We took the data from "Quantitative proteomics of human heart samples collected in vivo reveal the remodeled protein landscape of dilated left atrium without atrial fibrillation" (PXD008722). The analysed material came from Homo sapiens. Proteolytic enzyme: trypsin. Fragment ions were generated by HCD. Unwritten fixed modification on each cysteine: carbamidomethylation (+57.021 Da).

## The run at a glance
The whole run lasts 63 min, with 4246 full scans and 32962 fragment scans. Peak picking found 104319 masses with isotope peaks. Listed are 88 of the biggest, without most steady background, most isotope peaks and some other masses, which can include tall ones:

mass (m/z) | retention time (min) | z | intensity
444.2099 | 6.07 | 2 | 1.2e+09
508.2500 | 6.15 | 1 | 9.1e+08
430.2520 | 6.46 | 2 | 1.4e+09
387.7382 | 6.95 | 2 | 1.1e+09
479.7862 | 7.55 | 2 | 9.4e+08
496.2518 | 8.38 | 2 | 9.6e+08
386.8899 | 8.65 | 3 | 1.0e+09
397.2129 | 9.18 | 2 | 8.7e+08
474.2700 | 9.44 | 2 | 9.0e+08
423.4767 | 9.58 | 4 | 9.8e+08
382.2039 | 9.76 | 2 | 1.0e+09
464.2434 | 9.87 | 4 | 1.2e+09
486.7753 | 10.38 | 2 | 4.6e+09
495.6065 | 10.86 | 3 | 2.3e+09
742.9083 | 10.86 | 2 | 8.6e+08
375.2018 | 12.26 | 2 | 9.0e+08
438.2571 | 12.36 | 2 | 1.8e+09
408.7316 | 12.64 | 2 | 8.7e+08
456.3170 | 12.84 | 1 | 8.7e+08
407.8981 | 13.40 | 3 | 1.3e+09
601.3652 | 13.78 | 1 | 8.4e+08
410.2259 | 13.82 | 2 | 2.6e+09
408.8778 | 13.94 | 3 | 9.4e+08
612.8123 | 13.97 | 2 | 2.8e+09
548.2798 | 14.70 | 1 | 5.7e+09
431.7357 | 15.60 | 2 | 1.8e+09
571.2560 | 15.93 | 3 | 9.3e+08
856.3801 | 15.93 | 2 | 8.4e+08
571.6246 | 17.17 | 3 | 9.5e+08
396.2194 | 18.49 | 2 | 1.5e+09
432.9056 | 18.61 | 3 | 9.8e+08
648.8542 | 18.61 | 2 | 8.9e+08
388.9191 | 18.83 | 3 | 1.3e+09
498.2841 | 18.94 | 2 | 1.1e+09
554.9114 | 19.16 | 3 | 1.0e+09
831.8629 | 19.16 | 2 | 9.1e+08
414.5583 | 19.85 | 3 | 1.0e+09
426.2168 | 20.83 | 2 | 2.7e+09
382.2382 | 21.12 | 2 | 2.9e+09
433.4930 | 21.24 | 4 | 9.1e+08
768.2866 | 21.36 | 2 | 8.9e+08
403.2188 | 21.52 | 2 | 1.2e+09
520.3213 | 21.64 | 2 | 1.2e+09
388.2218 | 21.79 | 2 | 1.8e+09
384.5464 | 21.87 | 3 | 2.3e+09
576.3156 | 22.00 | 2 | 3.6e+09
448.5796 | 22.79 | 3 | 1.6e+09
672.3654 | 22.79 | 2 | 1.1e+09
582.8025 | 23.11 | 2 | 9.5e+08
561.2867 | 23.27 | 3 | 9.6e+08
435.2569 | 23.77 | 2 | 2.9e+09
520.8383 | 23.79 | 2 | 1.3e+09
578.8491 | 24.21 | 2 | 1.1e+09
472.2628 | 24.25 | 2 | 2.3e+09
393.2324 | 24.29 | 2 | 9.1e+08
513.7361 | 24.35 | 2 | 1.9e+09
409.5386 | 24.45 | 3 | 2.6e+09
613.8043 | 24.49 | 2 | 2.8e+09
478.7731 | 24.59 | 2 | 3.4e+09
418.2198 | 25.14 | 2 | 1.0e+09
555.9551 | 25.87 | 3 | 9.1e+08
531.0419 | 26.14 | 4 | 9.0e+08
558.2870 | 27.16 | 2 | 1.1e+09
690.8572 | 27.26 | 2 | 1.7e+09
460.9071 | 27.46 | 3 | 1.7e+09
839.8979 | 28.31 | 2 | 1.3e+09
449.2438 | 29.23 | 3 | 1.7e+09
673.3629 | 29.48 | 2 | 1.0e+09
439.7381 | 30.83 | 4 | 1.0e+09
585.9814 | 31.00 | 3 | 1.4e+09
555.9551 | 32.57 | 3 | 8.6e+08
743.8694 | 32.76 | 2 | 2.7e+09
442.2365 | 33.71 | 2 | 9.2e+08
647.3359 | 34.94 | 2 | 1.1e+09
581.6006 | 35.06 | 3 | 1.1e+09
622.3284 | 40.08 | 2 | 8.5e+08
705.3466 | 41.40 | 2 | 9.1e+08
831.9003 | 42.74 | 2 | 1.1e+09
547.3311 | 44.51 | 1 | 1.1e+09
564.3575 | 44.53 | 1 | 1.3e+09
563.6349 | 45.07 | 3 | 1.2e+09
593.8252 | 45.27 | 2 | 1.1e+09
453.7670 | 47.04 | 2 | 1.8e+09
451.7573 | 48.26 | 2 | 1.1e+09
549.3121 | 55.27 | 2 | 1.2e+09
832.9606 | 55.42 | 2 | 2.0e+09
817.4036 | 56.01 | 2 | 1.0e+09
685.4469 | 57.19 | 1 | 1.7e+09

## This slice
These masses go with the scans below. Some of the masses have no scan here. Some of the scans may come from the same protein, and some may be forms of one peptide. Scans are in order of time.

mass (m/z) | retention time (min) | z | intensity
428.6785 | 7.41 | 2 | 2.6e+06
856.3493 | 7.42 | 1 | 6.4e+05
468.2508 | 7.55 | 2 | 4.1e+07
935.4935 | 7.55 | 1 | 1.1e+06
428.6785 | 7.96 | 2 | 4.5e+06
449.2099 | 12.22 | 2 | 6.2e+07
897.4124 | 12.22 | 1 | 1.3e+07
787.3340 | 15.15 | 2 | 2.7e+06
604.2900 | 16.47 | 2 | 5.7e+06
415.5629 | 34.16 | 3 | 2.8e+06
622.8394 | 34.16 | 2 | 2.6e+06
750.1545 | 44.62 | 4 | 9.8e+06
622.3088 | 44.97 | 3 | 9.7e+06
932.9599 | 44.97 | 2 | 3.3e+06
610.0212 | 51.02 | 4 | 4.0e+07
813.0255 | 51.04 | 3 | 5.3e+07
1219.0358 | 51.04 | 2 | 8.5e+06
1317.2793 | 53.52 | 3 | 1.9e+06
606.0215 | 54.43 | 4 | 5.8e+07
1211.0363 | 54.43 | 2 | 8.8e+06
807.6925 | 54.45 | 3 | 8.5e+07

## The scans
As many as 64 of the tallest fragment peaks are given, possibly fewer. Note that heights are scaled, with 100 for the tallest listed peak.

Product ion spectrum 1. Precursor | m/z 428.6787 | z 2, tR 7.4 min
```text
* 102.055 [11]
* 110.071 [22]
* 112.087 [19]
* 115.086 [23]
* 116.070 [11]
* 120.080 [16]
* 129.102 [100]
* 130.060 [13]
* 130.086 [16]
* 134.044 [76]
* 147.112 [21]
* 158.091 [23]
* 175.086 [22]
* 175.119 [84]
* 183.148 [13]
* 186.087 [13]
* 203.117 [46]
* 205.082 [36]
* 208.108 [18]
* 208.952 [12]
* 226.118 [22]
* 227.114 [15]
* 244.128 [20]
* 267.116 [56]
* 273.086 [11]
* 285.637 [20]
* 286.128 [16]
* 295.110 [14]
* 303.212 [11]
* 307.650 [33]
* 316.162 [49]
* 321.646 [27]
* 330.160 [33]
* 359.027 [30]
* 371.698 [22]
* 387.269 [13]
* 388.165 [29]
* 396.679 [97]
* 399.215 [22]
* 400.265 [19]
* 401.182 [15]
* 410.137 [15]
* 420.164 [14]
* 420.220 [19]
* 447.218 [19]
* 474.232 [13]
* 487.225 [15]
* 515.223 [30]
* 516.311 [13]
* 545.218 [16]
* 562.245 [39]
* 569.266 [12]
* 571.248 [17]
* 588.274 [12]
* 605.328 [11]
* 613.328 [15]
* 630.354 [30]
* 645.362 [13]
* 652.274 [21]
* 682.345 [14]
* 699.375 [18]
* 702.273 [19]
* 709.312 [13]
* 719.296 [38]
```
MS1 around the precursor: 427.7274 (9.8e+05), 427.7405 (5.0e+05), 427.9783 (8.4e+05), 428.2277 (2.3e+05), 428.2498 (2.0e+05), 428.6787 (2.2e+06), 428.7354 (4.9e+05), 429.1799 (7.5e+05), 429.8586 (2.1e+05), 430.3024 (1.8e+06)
Peak identities: immonium F (120.080), y1 (134.044), y2 (205.082), a2 (267.116), b2 (295.110), prec-CH4SO++ (396.679), b3 (410.137), prec-NH3++ (420.164), y4 (447.218), b4-CH4SO (474.232), y5-NH3 (545.218), y5 (562.245), b5-CH4SO (588.274), b5 (652.274), y6 (709.312)
Top candidate: M[Oxidation]FDKNAD
Match confidence: 98%
Source protein: Troponin C, slow skeletal and cardiac muscles (TNNC1, P63316)

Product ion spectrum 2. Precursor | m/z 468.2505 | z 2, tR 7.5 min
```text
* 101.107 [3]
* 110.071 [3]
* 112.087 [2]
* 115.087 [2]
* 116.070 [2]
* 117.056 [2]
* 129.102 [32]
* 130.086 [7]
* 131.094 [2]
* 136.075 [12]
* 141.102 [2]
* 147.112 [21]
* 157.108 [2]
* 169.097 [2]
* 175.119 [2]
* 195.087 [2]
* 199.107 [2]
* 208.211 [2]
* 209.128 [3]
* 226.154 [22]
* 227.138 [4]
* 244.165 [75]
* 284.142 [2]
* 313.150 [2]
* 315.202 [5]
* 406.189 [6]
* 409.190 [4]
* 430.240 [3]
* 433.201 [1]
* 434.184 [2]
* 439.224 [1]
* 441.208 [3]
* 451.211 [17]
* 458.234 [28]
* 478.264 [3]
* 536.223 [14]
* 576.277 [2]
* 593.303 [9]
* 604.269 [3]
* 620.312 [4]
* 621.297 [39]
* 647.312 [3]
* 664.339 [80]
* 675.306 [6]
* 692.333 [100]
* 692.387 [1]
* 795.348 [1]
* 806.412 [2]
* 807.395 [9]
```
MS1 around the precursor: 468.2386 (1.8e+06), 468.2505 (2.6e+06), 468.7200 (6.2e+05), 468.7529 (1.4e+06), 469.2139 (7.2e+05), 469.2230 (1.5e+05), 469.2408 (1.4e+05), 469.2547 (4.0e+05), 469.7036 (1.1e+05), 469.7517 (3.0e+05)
Peak identities: immonium K (101.107), immonium R-NH3 (112.087), y1-H2O (129.102), y1-NH3 (130.086), immonium Y (136.075), internal AP-CO (141.102), y1 (147.112), internal AP (169.097), y2-H2O (226.154), y2-NH3 (227.138), y2 (244.165), y3 (315.202), a4 (430.240), b4-NH3 (441.208), b4 (458.234), y4 (478.264), a5 (593.303), b5-NH3 (604.269), b5 (621.297), a6 (664.339), b6-NH3 (675.306), b6 (692.333)
Top candidate: RATEYAPK
Match confidence: 99%
Source protein: Small ribosomal subunit protein mS31 (MRPS31, Q92665)

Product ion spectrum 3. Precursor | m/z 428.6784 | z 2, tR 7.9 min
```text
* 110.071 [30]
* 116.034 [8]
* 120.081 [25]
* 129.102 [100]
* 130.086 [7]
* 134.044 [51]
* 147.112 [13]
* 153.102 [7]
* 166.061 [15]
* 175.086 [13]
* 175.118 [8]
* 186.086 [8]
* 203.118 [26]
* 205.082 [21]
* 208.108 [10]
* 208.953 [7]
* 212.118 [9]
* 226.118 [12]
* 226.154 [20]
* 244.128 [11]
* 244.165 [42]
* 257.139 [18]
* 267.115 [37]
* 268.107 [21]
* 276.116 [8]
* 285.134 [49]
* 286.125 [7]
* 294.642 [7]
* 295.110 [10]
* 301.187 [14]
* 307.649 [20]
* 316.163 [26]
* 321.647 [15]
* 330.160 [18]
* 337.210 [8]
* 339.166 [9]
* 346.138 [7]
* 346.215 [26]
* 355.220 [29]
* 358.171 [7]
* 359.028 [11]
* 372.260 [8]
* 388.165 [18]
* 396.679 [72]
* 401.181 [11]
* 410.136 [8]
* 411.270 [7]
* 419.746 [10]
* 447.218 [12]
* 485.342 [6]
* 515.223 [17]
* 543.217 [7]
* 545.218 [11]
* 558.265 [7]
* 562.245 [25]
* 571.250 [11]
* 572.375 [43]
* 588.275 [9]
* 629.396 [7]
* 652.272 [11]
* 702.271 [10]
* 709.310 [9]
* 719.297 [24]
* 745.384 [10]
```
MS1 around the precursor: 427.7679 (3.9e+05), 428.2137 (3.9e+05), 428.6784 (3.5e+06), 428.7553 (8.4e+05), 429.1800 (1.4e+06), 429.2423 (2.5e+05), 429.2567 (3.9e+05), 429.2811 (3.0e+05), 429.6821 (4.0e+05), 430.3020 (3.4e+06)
The same precursor as scan 1. Shared peaks include scan 1's b2, b3, b5, y1, y2, y4, y5 and y6.
Peak identities: y1-H2O (116.034), immonium F (120.081), y1 (134.044), y2 (205.082), a2 (267.115), b2 (295.110), b3-CH4SO (346.138), prec-CH4SO++ (396.679), b3 (410.136), y4 (447.218), y5-NH3 (545.218), y5 (562.245), b5-CH4SO (588.275), b5 (652.272), y6 (709.310)
Top candidate: M[Oxidation]FDKNAD
Match confidence: 98%
Source protein: Troponin C, slow skeletal and cardiac muscles (TNNC1, P63316)

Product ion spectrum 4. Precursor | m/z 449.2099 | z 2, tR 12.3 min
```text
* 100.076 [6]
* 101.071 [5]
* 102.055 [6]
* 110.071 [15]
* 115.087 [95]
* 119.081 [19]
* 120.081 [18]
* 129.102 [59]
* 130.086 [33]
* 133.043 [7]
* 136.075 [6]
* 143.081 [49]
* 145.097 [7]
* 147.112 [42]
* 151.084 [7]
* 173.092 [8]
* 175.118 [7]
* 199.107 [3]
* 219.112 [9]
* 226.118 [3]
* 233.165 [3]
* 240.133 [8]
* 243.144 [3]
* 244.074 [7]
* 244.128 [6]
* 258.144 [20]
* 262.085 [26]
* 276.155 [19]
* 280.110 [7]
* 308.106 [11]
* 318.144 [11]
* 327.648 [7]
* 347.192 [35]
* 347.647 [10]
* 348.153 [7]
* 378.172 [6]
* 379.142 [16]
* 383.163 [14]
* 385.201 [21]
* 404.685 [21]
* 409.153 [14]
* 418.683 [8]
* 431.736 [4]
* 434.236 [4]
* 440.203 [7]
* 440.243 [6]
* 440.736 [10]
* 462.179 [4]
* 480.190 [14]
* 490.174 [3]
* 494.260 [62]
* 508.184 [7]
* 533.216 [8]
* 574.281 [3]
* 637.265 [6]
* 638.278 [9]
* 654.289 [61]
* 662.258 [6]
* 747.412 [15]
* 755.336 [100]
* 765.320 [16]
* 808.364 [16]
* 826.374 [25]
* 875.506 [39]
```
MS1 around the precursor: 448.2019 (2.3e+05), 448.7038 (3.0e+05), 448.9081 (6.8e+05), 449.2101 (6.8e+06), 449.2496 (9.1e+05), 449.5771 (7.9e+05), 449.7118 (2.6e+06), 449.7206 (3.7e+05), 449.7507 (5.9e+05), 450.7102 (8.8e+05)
Peak identities: immonium E (102.055), a2 (115.087), immonium F (120.081), y1-H2O (129.102), y1-NH3 (130.086), immonium C(cam) (133.043), b2 (143.081), internal AT-CO (145.097), y1 (147.112), internal AT (173.092), internal FA (219.112), b3-H2O (226.118), internal TC-H2O (244.074), b3 (244.128), y2-H2O (258.144), internal TC (262.085), y2 (276.155), internal CF-CO (280.110), internal CF (308.106), y5++ (327.648), y3 (347.192), internal FAE (348.153), y6++ (378.172), internal CFA (379.142), y7-H2O++ (404.685), internal TCF (409.153), prec-H2O++ (440.203), internal ATCF (480.190), y4 (494.260), internal CFAE (508.184), b5-H2O (533.216), y5-NH3 (637.265), y5 (654.289), y6 (755.336), y7-H2O (808.364), y7 (826.374)
Top candidate: AATCFAEK
Match confidence: 99%
Source protein: Starch-binding domain-containing protein 1 (STBD1, O95210)

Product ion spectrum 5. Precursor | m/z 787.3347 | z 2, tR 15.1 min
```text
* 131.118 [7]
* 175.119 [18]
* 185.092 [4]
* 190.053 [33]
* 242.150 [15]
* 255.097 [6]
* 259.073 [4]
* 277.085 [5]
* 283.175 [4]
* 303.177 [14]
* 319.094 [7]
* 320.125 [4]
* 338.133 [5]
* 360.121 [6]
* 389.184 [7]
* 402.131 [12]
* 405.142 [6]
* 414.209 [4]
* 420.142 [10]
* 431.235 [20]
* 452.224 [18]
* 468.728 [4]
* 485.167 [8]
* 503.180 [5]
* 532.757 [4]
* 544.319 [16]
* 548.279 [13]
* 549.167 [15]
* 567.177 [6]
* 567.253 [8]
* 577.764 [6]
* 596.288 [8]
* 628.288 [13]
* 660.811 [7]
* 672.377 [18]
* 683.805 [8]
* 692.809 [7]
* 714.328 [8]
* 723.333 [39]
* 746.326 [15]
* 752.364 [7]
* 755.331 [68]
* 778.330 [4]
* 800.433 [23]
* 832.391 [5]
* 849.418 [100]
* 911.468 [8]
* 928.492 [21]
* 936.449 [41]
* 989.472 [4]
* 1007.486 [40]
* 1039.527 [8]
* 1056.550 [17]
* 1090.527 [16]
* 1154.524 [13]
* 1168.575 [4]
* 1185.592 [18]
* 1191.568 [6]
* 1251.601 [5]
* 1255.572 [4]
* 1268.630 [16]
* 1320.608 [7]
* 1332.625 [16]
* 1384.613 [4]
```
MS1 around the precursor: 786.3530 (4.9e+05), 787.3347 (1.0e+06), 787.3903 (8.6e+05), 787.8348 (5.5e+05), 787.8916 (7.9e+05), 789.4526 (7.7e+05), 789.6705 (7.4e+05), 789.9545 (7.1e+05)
Peak identities: y1 (175.119), internal SP (185.092), b1 (190.053), b2-CH4SO (255.097), internal PGK (283.175), b2 (319.094), internal TM[Oxidation]A (320.125), b3-H2O (402.131), b3 (420.142), y3 (452.224), y8++ (468.728), b4-CH4SO (503.180), b4-H2O (549.167), b4 (567.177), y4 (567.253), y10++ (577.764), y11-CH4SO++ (596.288), y11++ (628.288), y12-CH4SO++ (660.811), y12-H2O++ (683.805), y12++ (692.809), y6 (752.364), prec-CH4SO++ (755.331), prec-H2O++ (778.330), y7-NH3 (832.391), y7 (849.418), y8 (936.449), y9-H2O (989.472), y9 (1007.486), y10-CH4SO (1090.527), y10 (1154.524), y11-CH4SO (1191.568), y11 (1255.572), y12-CH4SO (1320.608), y12 (1384.613)
Top candidate: [Acetyl]-M[Oxidation]ETM[Oxidation]ASPGKDNYR
Match confidence: 99%
Source protein: Importin subunit alpha-7 (KPNA6, O60684)
Probably mixed in: LQM[Oxidation]EQQQQLQQR (2+, m/z 787.39): b2 (242.150), y2 (303.177), b3 (389.184), y3 (431.235), y4 (544.319), y5 (672.377), y6 (800.433), y7 (928.492), y8 (1056.550), y9 (1185.592), y10 (1332.625)

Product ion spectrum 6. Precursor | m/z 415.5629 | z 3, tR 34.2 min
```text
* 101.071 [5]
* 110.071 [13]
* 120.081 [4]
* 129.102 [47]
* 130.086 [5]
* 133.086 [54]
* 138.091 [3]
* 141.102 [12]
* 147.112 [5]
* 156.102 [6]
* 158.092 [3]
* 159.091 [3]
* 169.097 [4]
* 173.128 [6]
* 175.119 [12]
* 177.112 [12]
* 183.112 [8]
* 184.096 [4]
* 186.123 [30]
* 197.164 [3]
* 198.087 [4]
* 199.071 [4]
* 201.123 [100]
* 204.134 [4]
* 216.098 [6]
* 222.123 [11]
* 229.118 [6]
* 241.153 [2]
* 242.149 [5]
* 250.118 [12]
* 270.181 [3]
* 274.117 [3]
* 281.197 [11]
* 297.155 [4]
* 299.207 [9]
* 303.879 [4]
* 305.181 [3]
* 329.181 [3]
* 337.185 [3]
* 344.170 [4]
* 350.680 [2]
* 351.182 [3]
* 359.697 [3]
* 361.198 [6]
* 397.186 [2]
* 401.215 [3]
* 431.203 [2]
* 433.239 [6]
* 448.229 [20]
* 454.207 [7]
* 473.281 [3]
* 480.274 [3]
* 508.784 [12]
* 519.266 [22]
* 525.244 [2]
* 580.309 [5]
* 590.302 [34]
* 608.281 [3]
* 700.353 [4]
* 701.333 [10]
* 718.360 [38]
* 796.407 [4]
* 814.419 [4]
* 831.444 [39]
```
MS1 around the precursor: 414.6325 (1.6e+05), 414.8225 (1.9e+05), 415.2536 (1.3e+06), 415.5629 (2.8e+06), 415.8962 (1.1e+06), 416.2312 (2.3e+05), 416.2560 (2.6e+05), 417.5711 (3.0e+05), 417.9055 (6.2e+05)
Peak identities: immonium Q (101.071), y1-NH3 (158.092), immonium W (159.091), y1 (175.119), internal GK (186.123), a2 (201.123), b2 (229.118), internal LQ (242.149), internal SW (274.117), internal LGK (299.207), y2-NH3 (344.170), y6-H2O++ (350.680), y2 (361.198), y3-NH3 (431.203), y3 (448.229), y8++ (480.274), y9++ (508.784), y4 (519.266), y5 (590.302), y6-H2O (700.353), y6-NH3 (701.333), y6 (718.360), y7-NH3 (814.419), y7 (831.444)
Top candidate: DLGKLQAASWR
Match confidence: 99%
Source protein: Starch-binding domain-containing protein 1 (STBD1, O95210)

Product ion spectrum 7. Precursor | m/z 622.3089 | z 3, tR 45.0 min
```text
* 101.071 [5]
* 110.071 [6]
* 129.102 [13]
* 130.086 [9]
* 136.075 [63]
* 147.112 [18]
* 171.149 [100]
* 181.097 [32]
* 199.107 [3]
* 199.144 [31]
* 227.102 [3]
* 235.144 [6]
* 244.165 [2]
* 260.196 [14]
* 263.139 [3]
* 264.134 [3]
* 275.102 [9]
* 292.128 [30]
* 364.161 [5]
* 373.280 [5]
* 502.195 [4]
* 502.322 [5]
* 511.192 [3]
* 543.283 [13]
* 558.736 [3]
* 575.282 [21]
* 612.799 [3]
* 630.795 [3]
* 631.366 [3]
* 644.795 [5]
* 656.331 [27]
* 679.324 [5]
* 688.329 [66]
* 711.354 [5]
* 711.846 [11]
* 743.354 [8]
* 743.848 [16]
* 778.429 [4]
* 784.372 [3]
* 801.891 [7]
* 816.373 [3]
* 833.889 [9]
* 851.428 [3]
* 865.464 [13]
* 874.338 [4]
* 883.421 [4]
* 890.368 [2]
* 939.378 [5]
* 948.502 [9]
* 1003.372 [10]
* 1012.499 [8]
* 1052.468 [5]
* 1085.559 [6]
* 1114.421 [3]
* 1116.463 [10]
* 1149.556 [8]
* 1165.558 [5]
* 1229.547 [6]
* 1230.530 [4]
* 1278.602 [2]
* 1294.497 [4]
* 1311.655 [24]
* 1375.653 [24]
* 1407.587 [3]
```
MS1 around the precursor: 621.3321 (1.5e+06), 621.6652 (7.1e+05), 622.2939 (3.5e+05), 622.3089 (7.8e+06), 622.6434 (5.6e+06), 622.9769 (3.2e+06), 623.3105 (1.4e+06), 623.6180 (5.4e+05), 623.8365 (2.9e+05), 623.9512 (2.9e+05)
Peak identities: immonium Q (101.071), immonium H (110.071), y1-H2O (129.102), y1-NH3 (130.086), immonium Y (136.075), y1 (147.112), a2 (171.149), internal PE-CO (199.107), b2 (199.144), internal PE (227.102), internal VY-CO (235.144), y2 (260.196), internal VY (263.139), internal YQ-CO (264.134), internal YQ (292.128), internal PEH (364.161), y3 (373.280), y4 (502.322), internal PEHM[Oxidation] (511.192), y9-CH4SO++ (543.283), y9++ (575.282), y10-H2O++ (630.795), y5 (631.366), y11-CH4SO++ (656.331), y11-H2O++ (679.324), y11++ (688.329), y12-H2O++ (743.354), y12-NH3++ (743.848), y6 (778.429), y13-CH4SO++ (801.891), y13++ (833.889), y14-CH4SO++ (851.428), y7 (865.464), y14++ (883.421), y8-CH4SO (948.502), y8 (1012.499), y9-CH4SO (1085.559), y9 (1149.556), y10 (1278.602), y11-CH4SO (1311.655), y11 (1375.653)
Top candidate: VVYQPEHM[Oxidation]SFEELLK
Match confidence: 99%
Source protein: Mitochondrial peptide methionine sulfoxide reductase (MSRA, Q9UJ68)

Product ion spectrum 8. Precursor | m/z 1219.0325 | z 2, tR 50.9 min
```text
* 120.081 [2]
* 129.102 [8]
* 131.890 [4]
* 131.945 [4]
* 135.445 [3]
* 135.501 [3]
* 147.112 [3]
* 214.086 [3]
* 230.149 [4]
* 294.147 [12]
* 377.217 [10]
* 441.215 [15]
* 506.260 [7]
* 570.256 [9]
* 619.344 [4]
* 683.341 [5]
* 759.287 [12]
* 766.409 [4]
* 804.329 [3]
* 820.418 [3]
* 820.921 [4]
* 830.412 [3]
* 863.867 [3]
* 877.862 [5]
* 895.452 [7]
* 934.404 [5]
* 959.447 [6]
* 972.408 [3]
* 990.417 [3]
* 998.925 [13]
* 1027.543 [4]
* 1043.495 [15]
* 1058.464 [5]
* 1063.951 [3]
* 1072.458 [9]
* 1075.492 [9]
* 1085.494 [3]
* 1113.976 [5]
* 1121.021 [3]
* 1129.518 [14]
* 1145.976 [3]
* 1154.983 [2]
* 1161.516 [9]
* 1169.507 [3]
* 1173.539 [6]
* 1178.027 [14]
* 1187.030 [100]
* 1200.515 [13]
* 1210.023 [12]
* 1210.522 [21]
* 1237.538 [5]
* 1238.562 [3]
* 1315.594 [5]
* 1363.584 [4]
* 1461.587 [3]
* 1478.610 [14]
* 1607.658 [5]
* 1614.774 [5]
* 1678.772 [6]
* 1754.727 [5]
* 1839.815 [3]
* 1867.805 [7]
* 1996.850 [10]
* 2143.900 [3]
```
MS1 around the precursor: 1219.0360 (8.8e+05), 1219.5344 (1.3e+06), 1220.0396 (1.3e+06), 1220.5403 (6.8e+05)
Peak identities: immonium F (120.081), y1-H2O (129.102), y1 (147.112), y2-CH4SO (230.149), y2 (294.147), y3-CH4SO (377.217), y3 (441.215), y4-CH4SO (506.260), y4 (570.256), y5-CH4SO (619.344), y5 (683.341), b7 (759.287), y6-CH4SO (766.409), b14++ (804.329), y6 (830.412), b15++ (877.862), y7-CH4SO (895.452), b16++ (934.404), y7 (959.447), b9 (972.408), b17-NH3++ (990.417), b17++ (998.925), y17-CH4SO++ (1043.495), b18-NH3++ (1063.951), b18++ (1072.458), y17++ (1075.492), b10 (1085.494), y19-CH4SO++ (1129.518), b19++ (1145.976), y19++ (1161.516), y9-CH4SO (1173.539), prec-CH4SO++ (1187.030), b11 (1200.515), prec-H2O++ (1210.023), prec-NH3++ (1210.522), y9 (1237.538), b12 (1363.584), b13-NH3 (1461.587), b13 (1478.610), b14 (1607.658), y13-CH4SO (1614.774), y13 (1678.772), b15 (1754.727), a16 (1839.815), b16 (1867.805), b17 (1996.850), b18 (2143.900)
Top candidate: DGDKNNDGRIDYDEFLEFM[Oxidation]K
Match confidence: 99%
Source protein: Troponin C, slow skeletal and cardiac muscles (TNNC1, P63316)

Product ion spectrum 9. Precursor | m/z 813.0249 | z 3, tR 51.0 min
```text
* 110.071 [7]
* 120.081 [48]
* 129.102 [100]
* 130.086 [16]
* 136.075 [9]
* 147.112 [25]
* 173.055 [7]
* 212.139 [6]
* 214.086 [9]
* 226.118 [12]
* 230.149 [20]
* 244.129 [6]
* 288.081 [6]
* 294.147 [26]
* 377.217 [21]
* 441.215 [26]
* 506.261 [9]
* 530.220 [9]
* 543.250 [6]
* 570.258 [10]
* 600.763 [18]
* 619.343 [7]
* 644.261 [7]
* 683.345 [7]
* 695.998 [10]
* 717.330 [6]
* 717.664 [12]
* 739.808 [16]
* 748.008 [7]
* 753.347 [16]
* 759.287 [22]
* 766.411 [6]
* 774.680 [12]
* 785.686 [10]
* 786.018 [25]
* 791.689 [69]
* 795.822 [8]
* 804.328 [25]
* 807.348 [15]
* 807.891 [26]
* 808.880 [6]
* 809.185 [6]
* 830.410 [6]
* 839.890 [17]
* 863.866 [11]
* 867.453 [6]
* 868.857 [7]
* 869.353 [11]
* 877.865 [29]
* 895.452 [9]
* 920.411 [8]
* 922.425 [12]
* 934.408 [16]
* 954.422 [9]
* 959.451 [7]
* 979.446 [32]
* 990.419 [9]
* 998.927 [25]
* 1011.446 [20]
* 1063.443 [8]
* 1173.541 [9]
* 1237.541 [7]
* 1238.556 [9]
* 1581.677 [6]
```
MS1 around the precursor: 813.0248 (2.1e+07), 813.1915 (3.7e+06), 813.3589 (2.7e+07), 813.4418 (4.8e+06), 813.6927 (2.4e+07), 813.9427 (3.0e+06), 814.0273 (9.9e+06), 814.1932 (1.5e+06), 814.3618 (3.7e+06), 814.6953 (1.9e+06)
Same neutral mass as scan 8, in a different charge state and at about the same time. The peaks in common include scan 8's y1, y2, y3, y4, y5, y6, y7 and y9.
Peak identities: immonium F (120.081), y1-H2O (129.102), y1-NH3 (130.086), immonium Y (136.075), y1 (147.112), b2 (173.055), y2-CH4SO (230.149), internal DK (244.129), b3 (288.081), y2 (294.147), y3-CH4SO (377.217), y3 (441.215), y4-CH4SO (506.261), b5 (530.220), b10++ (543.250), y4 (570.258), b11++ (600.763), y5-CH4SO (619.343), b6 (644.261), y5 (683.345), y17+++ (717.330), y17+++ iso1 (717.664), b13++ (739.808), b7 (759.287), y6-CH4SO (766.411), y19+++ (774.680), prec-CH4SO+++ (791.689), b14-NH3++ (795.822), b14++ (804.328), prec-NH3+++ (807.348), y13-CH4SO++ (807.891), y6 (830.410), y13++ (839.890), b15-H2O++ (868.857), b15-NH3++ (869.353), b15++ (877.865), y7-CH4SO (895.452), y15-CH4SO++ (922.425), b16++ (934.408), y15++ (954.422), y7 (959.451), y16-CH4SO++ (979.446), b17-NH3++ (990.419), b17++ (998.927), y16++ (1011.446), y9-CH4SO (1173.541), y9 (1237.541)
Top candidate: DGDKNNDGRIDYDEFLEFM[Oxidation]K
Match confidence: 99%
Source protein: Troponin C, slow skeletal and cardiac muscles (TNNC1, P63316)

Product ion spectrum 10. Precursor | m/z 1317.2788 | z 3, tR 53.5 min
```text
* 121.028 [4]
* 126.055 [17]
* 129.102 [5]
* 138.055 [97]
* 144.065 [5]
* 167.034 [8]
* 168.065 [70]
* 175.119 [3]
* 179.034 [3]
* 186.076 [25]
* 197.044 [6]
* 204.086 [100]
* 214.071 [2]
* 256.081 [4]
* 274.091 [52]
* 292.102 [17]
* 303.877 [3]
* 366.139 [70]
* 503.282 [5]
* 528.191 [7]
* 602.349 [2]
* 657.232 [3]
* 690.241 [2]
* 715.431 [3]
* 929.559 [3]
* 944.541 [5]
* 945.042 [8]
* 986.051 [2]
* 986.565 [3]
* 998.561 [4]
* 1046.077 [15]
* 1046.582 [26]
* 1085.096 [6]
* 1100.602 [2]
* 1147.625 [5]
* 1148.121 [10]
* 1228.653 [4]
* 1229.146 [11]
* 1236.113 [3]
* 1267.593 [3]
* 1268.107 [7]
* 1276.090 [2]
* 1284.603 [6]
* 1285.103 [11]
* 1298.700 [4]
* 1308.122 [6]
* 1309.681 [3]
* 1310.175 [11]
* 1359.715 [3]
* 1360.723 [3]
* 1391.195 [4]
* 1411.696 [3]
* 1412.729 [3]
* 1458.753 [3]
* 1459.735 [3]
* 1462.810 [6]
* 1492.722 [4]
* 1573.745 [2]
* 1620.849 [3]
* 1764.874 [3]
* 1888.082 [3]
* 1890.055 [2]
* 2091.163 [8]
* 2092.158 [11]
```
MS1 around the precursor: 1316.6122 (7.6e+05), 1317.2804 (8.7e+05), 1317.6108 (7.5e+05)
Peak identities: y1-H2O (129.102), HexNAc fragment (138.055), HexNAc fragment (144.065), HexNAc-2H2O (168.065), HexNAc-H2O (186.076), HexNAc (204.086), NeuAc-H2O (274.091), NeuAc (292.102), HexHexNAc (366.139), y4 (503.282), Hex2HexNAc (528.191), y5 (602.349), HexHexNAcNeuAc (657.232), y6 (715.431), y8 (929.559), Y0++ (944.541), Y0++ iso1 (945.042), Y1++ (1046.077), Y1++ iso1 (1046.582), Y2++ (1147.625), Y2++ iso1 (1148.121), Y3++ (1228.653), Y3++ iso1 (1229.146), Y4++ (1309.681), Y4++ iso1 (1310.175), Y0 (1888.082), Y1 (2091.163), Y1 iso1 (2092.158)
Top candidate: IFLKEVN[Glycan:HexNAc4Hex5Fuc1NeuAc1]DTLLVNELK as its M+2 isotope
Match confidence: 90%
Source protein: Periostin (POSTN, Q15063)

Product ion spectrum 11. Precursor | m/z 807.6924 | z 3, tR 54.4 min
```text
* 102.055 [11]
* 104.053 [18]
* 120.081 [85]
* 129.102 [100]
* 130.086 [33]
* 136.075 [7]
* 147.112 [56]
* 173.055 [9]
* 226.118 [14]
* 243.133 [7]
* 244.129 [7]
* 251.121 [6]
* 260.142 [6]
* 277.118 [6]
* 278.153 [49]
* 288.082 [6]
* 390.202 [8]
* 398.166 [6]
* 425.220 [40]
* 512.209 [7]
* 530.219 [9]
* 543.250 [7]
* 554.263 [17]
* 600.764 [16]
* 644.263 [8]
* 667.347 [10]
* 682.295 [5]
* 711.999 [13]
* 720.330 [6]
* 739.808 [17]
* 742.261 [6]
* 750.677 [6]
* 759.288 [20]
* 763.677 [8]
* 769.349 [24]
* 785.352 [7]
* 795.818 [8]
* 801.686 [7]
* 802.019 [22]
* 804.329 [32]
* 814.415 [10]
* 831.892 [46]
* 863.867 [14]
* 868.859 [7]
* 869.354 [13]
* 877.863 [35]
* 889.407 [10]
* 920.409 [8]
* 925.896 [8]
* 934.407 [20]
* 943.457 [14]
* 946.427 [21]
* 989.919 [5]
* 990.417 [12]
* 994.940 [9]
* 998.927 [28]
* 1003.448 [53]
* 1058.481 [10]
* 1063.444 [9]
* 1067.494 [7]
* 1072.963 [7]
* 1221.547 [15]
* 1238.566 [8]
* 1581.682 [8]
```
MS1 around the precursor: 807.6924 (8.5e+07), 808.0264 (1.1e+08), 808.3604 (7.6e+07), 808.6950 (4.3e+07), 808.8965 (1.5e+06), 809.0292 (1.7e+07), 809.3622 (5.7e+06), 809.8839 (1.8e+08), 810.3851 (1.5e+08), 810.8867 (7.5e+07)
Compared with scan 8, this peptide measures about 16.00 Da lighter. Recurring here: scan 8's b7, b14++, b15++, b16++, b17++ and y1. Shifted by that mass: that scan's y2 to 278.153, y3 to 425.220, y4 to 554.263, y5 to 667.347, y6 to 814.415.
Peak identities: immonium E (102.055), immonium M (104.053), immonium F (120.081), y1-H2O (129.102), y1-NH3 (130.086), immonium Y (136.075), y1 (147.112), b2 (173.055), internal LE (243.133), internal DK (244.129), y2-H2O (260.142), internal EF (277.118), y2 (278.153), b3 (288.082), internal EFL (390.202), b4-H2O (398.166), y3 (425.220), b5-H2O (512.209), b5 (530.219), b10++ (543.250), y4 (554.263), b11++ (600.764), b6 (644.263), y5 (667.347), b12++ (682.295), y17+++ (711.999), b13++ (739.808), b7-NH3 (742.261), b7 (759.288), y19+++ (769.349), b14-NH3++ (795.818), prec-H2O+++ (801.686), prec-NH3+++ (802.019), b14++ (804.329), y6 (814.415), y13++ (831.892), b15-H2O++ (868.859), b15-NH3++ (869.354), b15++ (877.863), y14++ (889.407), b16-NH3++ (925.896), b16++ (934.407), y7 (943.457), y15++ (946.427), b17-H2O++ (989.919), b17-NH3++ (990.417), y16-NH3++ (994.940), b17++ (998.927), y16++ (1003.448), y8 (1058.481), y17++ (1067.494), y9 (1221.547)
Top candidate: DGDKNNDGRIDYDEFLEFMK
Match confidence: 99%
Source protein: Troponin C, slow skeletal and cardiac muscles (TNNC1, P63316)

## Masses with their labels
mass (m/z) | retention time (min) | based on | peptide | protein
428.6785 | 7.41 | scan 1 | M[Oxidation]FDKNAD | TNNC1
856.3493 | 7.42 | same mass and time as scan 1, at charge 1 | M[Oxidation]FDKNAD | TNNC1
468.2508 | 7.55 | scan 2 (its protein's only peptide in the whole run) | RATEYAPK | MRPS31 (rests on one peptide)
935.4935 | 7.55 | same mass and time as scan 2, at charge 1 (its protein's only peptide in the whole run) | RATEYAPK | MRPS31 (rests on one peptide)
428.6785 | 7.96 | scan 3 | M[Oxidation]FDKNAD | TNNC1
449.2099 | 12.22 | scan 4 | AATCFAEK | STBD1
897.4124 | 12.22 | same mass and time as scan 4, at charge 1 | AATCFAEK | STBD1
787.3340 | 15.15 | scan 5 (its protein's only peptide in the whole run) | [Acetyl]-M[Oxidation]ETM[Oxidation]ASPGKDNYR | KPNA6 (rests on one peptide)
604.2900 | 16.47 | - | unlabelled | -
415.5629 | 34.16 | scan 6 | DLGKLQAASWR | STBD1
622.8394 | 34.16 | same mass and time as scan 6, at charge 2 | DLGKLQAASWR | STBD1
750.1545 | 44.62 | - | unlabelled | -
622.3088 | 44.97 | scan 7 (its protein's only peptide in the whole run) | VVYQPEHM[Oxidation]SFEELLK | MSRA (rests on one peptide)
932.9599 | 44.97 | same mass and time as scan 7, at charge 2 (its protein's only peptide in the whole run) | VVYQPEHM[Oxidation]SFEELLK | MSRA (rests on one peptide)
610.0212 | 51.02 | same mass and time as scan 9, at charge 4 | DGDKNNDGRIDYDEFLEFM[Oxidation]K | TNNC1
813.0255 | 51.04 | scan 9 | DGDKNNDGRIDYDEFLEFM[Oxidation]K | TNNC1
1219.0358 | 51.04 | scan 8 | DGDKNNDGRIDYDEFLEFM[Oxidation]K | TNNC1
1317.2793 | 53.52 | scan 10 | IFLKEVN[Glycan:HexNAc4Hex5Fuc1NeuAc1]DTLLVNELK as its M+2 isotope | POSTN
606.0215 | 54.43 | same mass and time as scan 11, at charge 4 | DGDKNNDGRIDYDEFLEFMK | TNNC1
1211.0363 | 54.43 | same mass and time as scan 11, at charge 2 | DGDKNNDGRIDYDEFLEFMK | TNNC1
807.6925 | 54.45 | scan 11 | DGDKNNDGRIDYDEFLEFMK | TNNC1

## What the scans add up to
- Scans 1, 3, 8, 9 and 11: 2 peptides of Troponin C, slow skeletal and cardiac muscles (TNNC1, P63316). These scans cover residues 103-109 and 139-158 of its 161 residues.
- Scans 4 and 6: 2 peptides of Starch-binding domain-containing protein 1 (STBD1, O95210). These scans cover residues 89-99 and 165-172 of its 358 residues.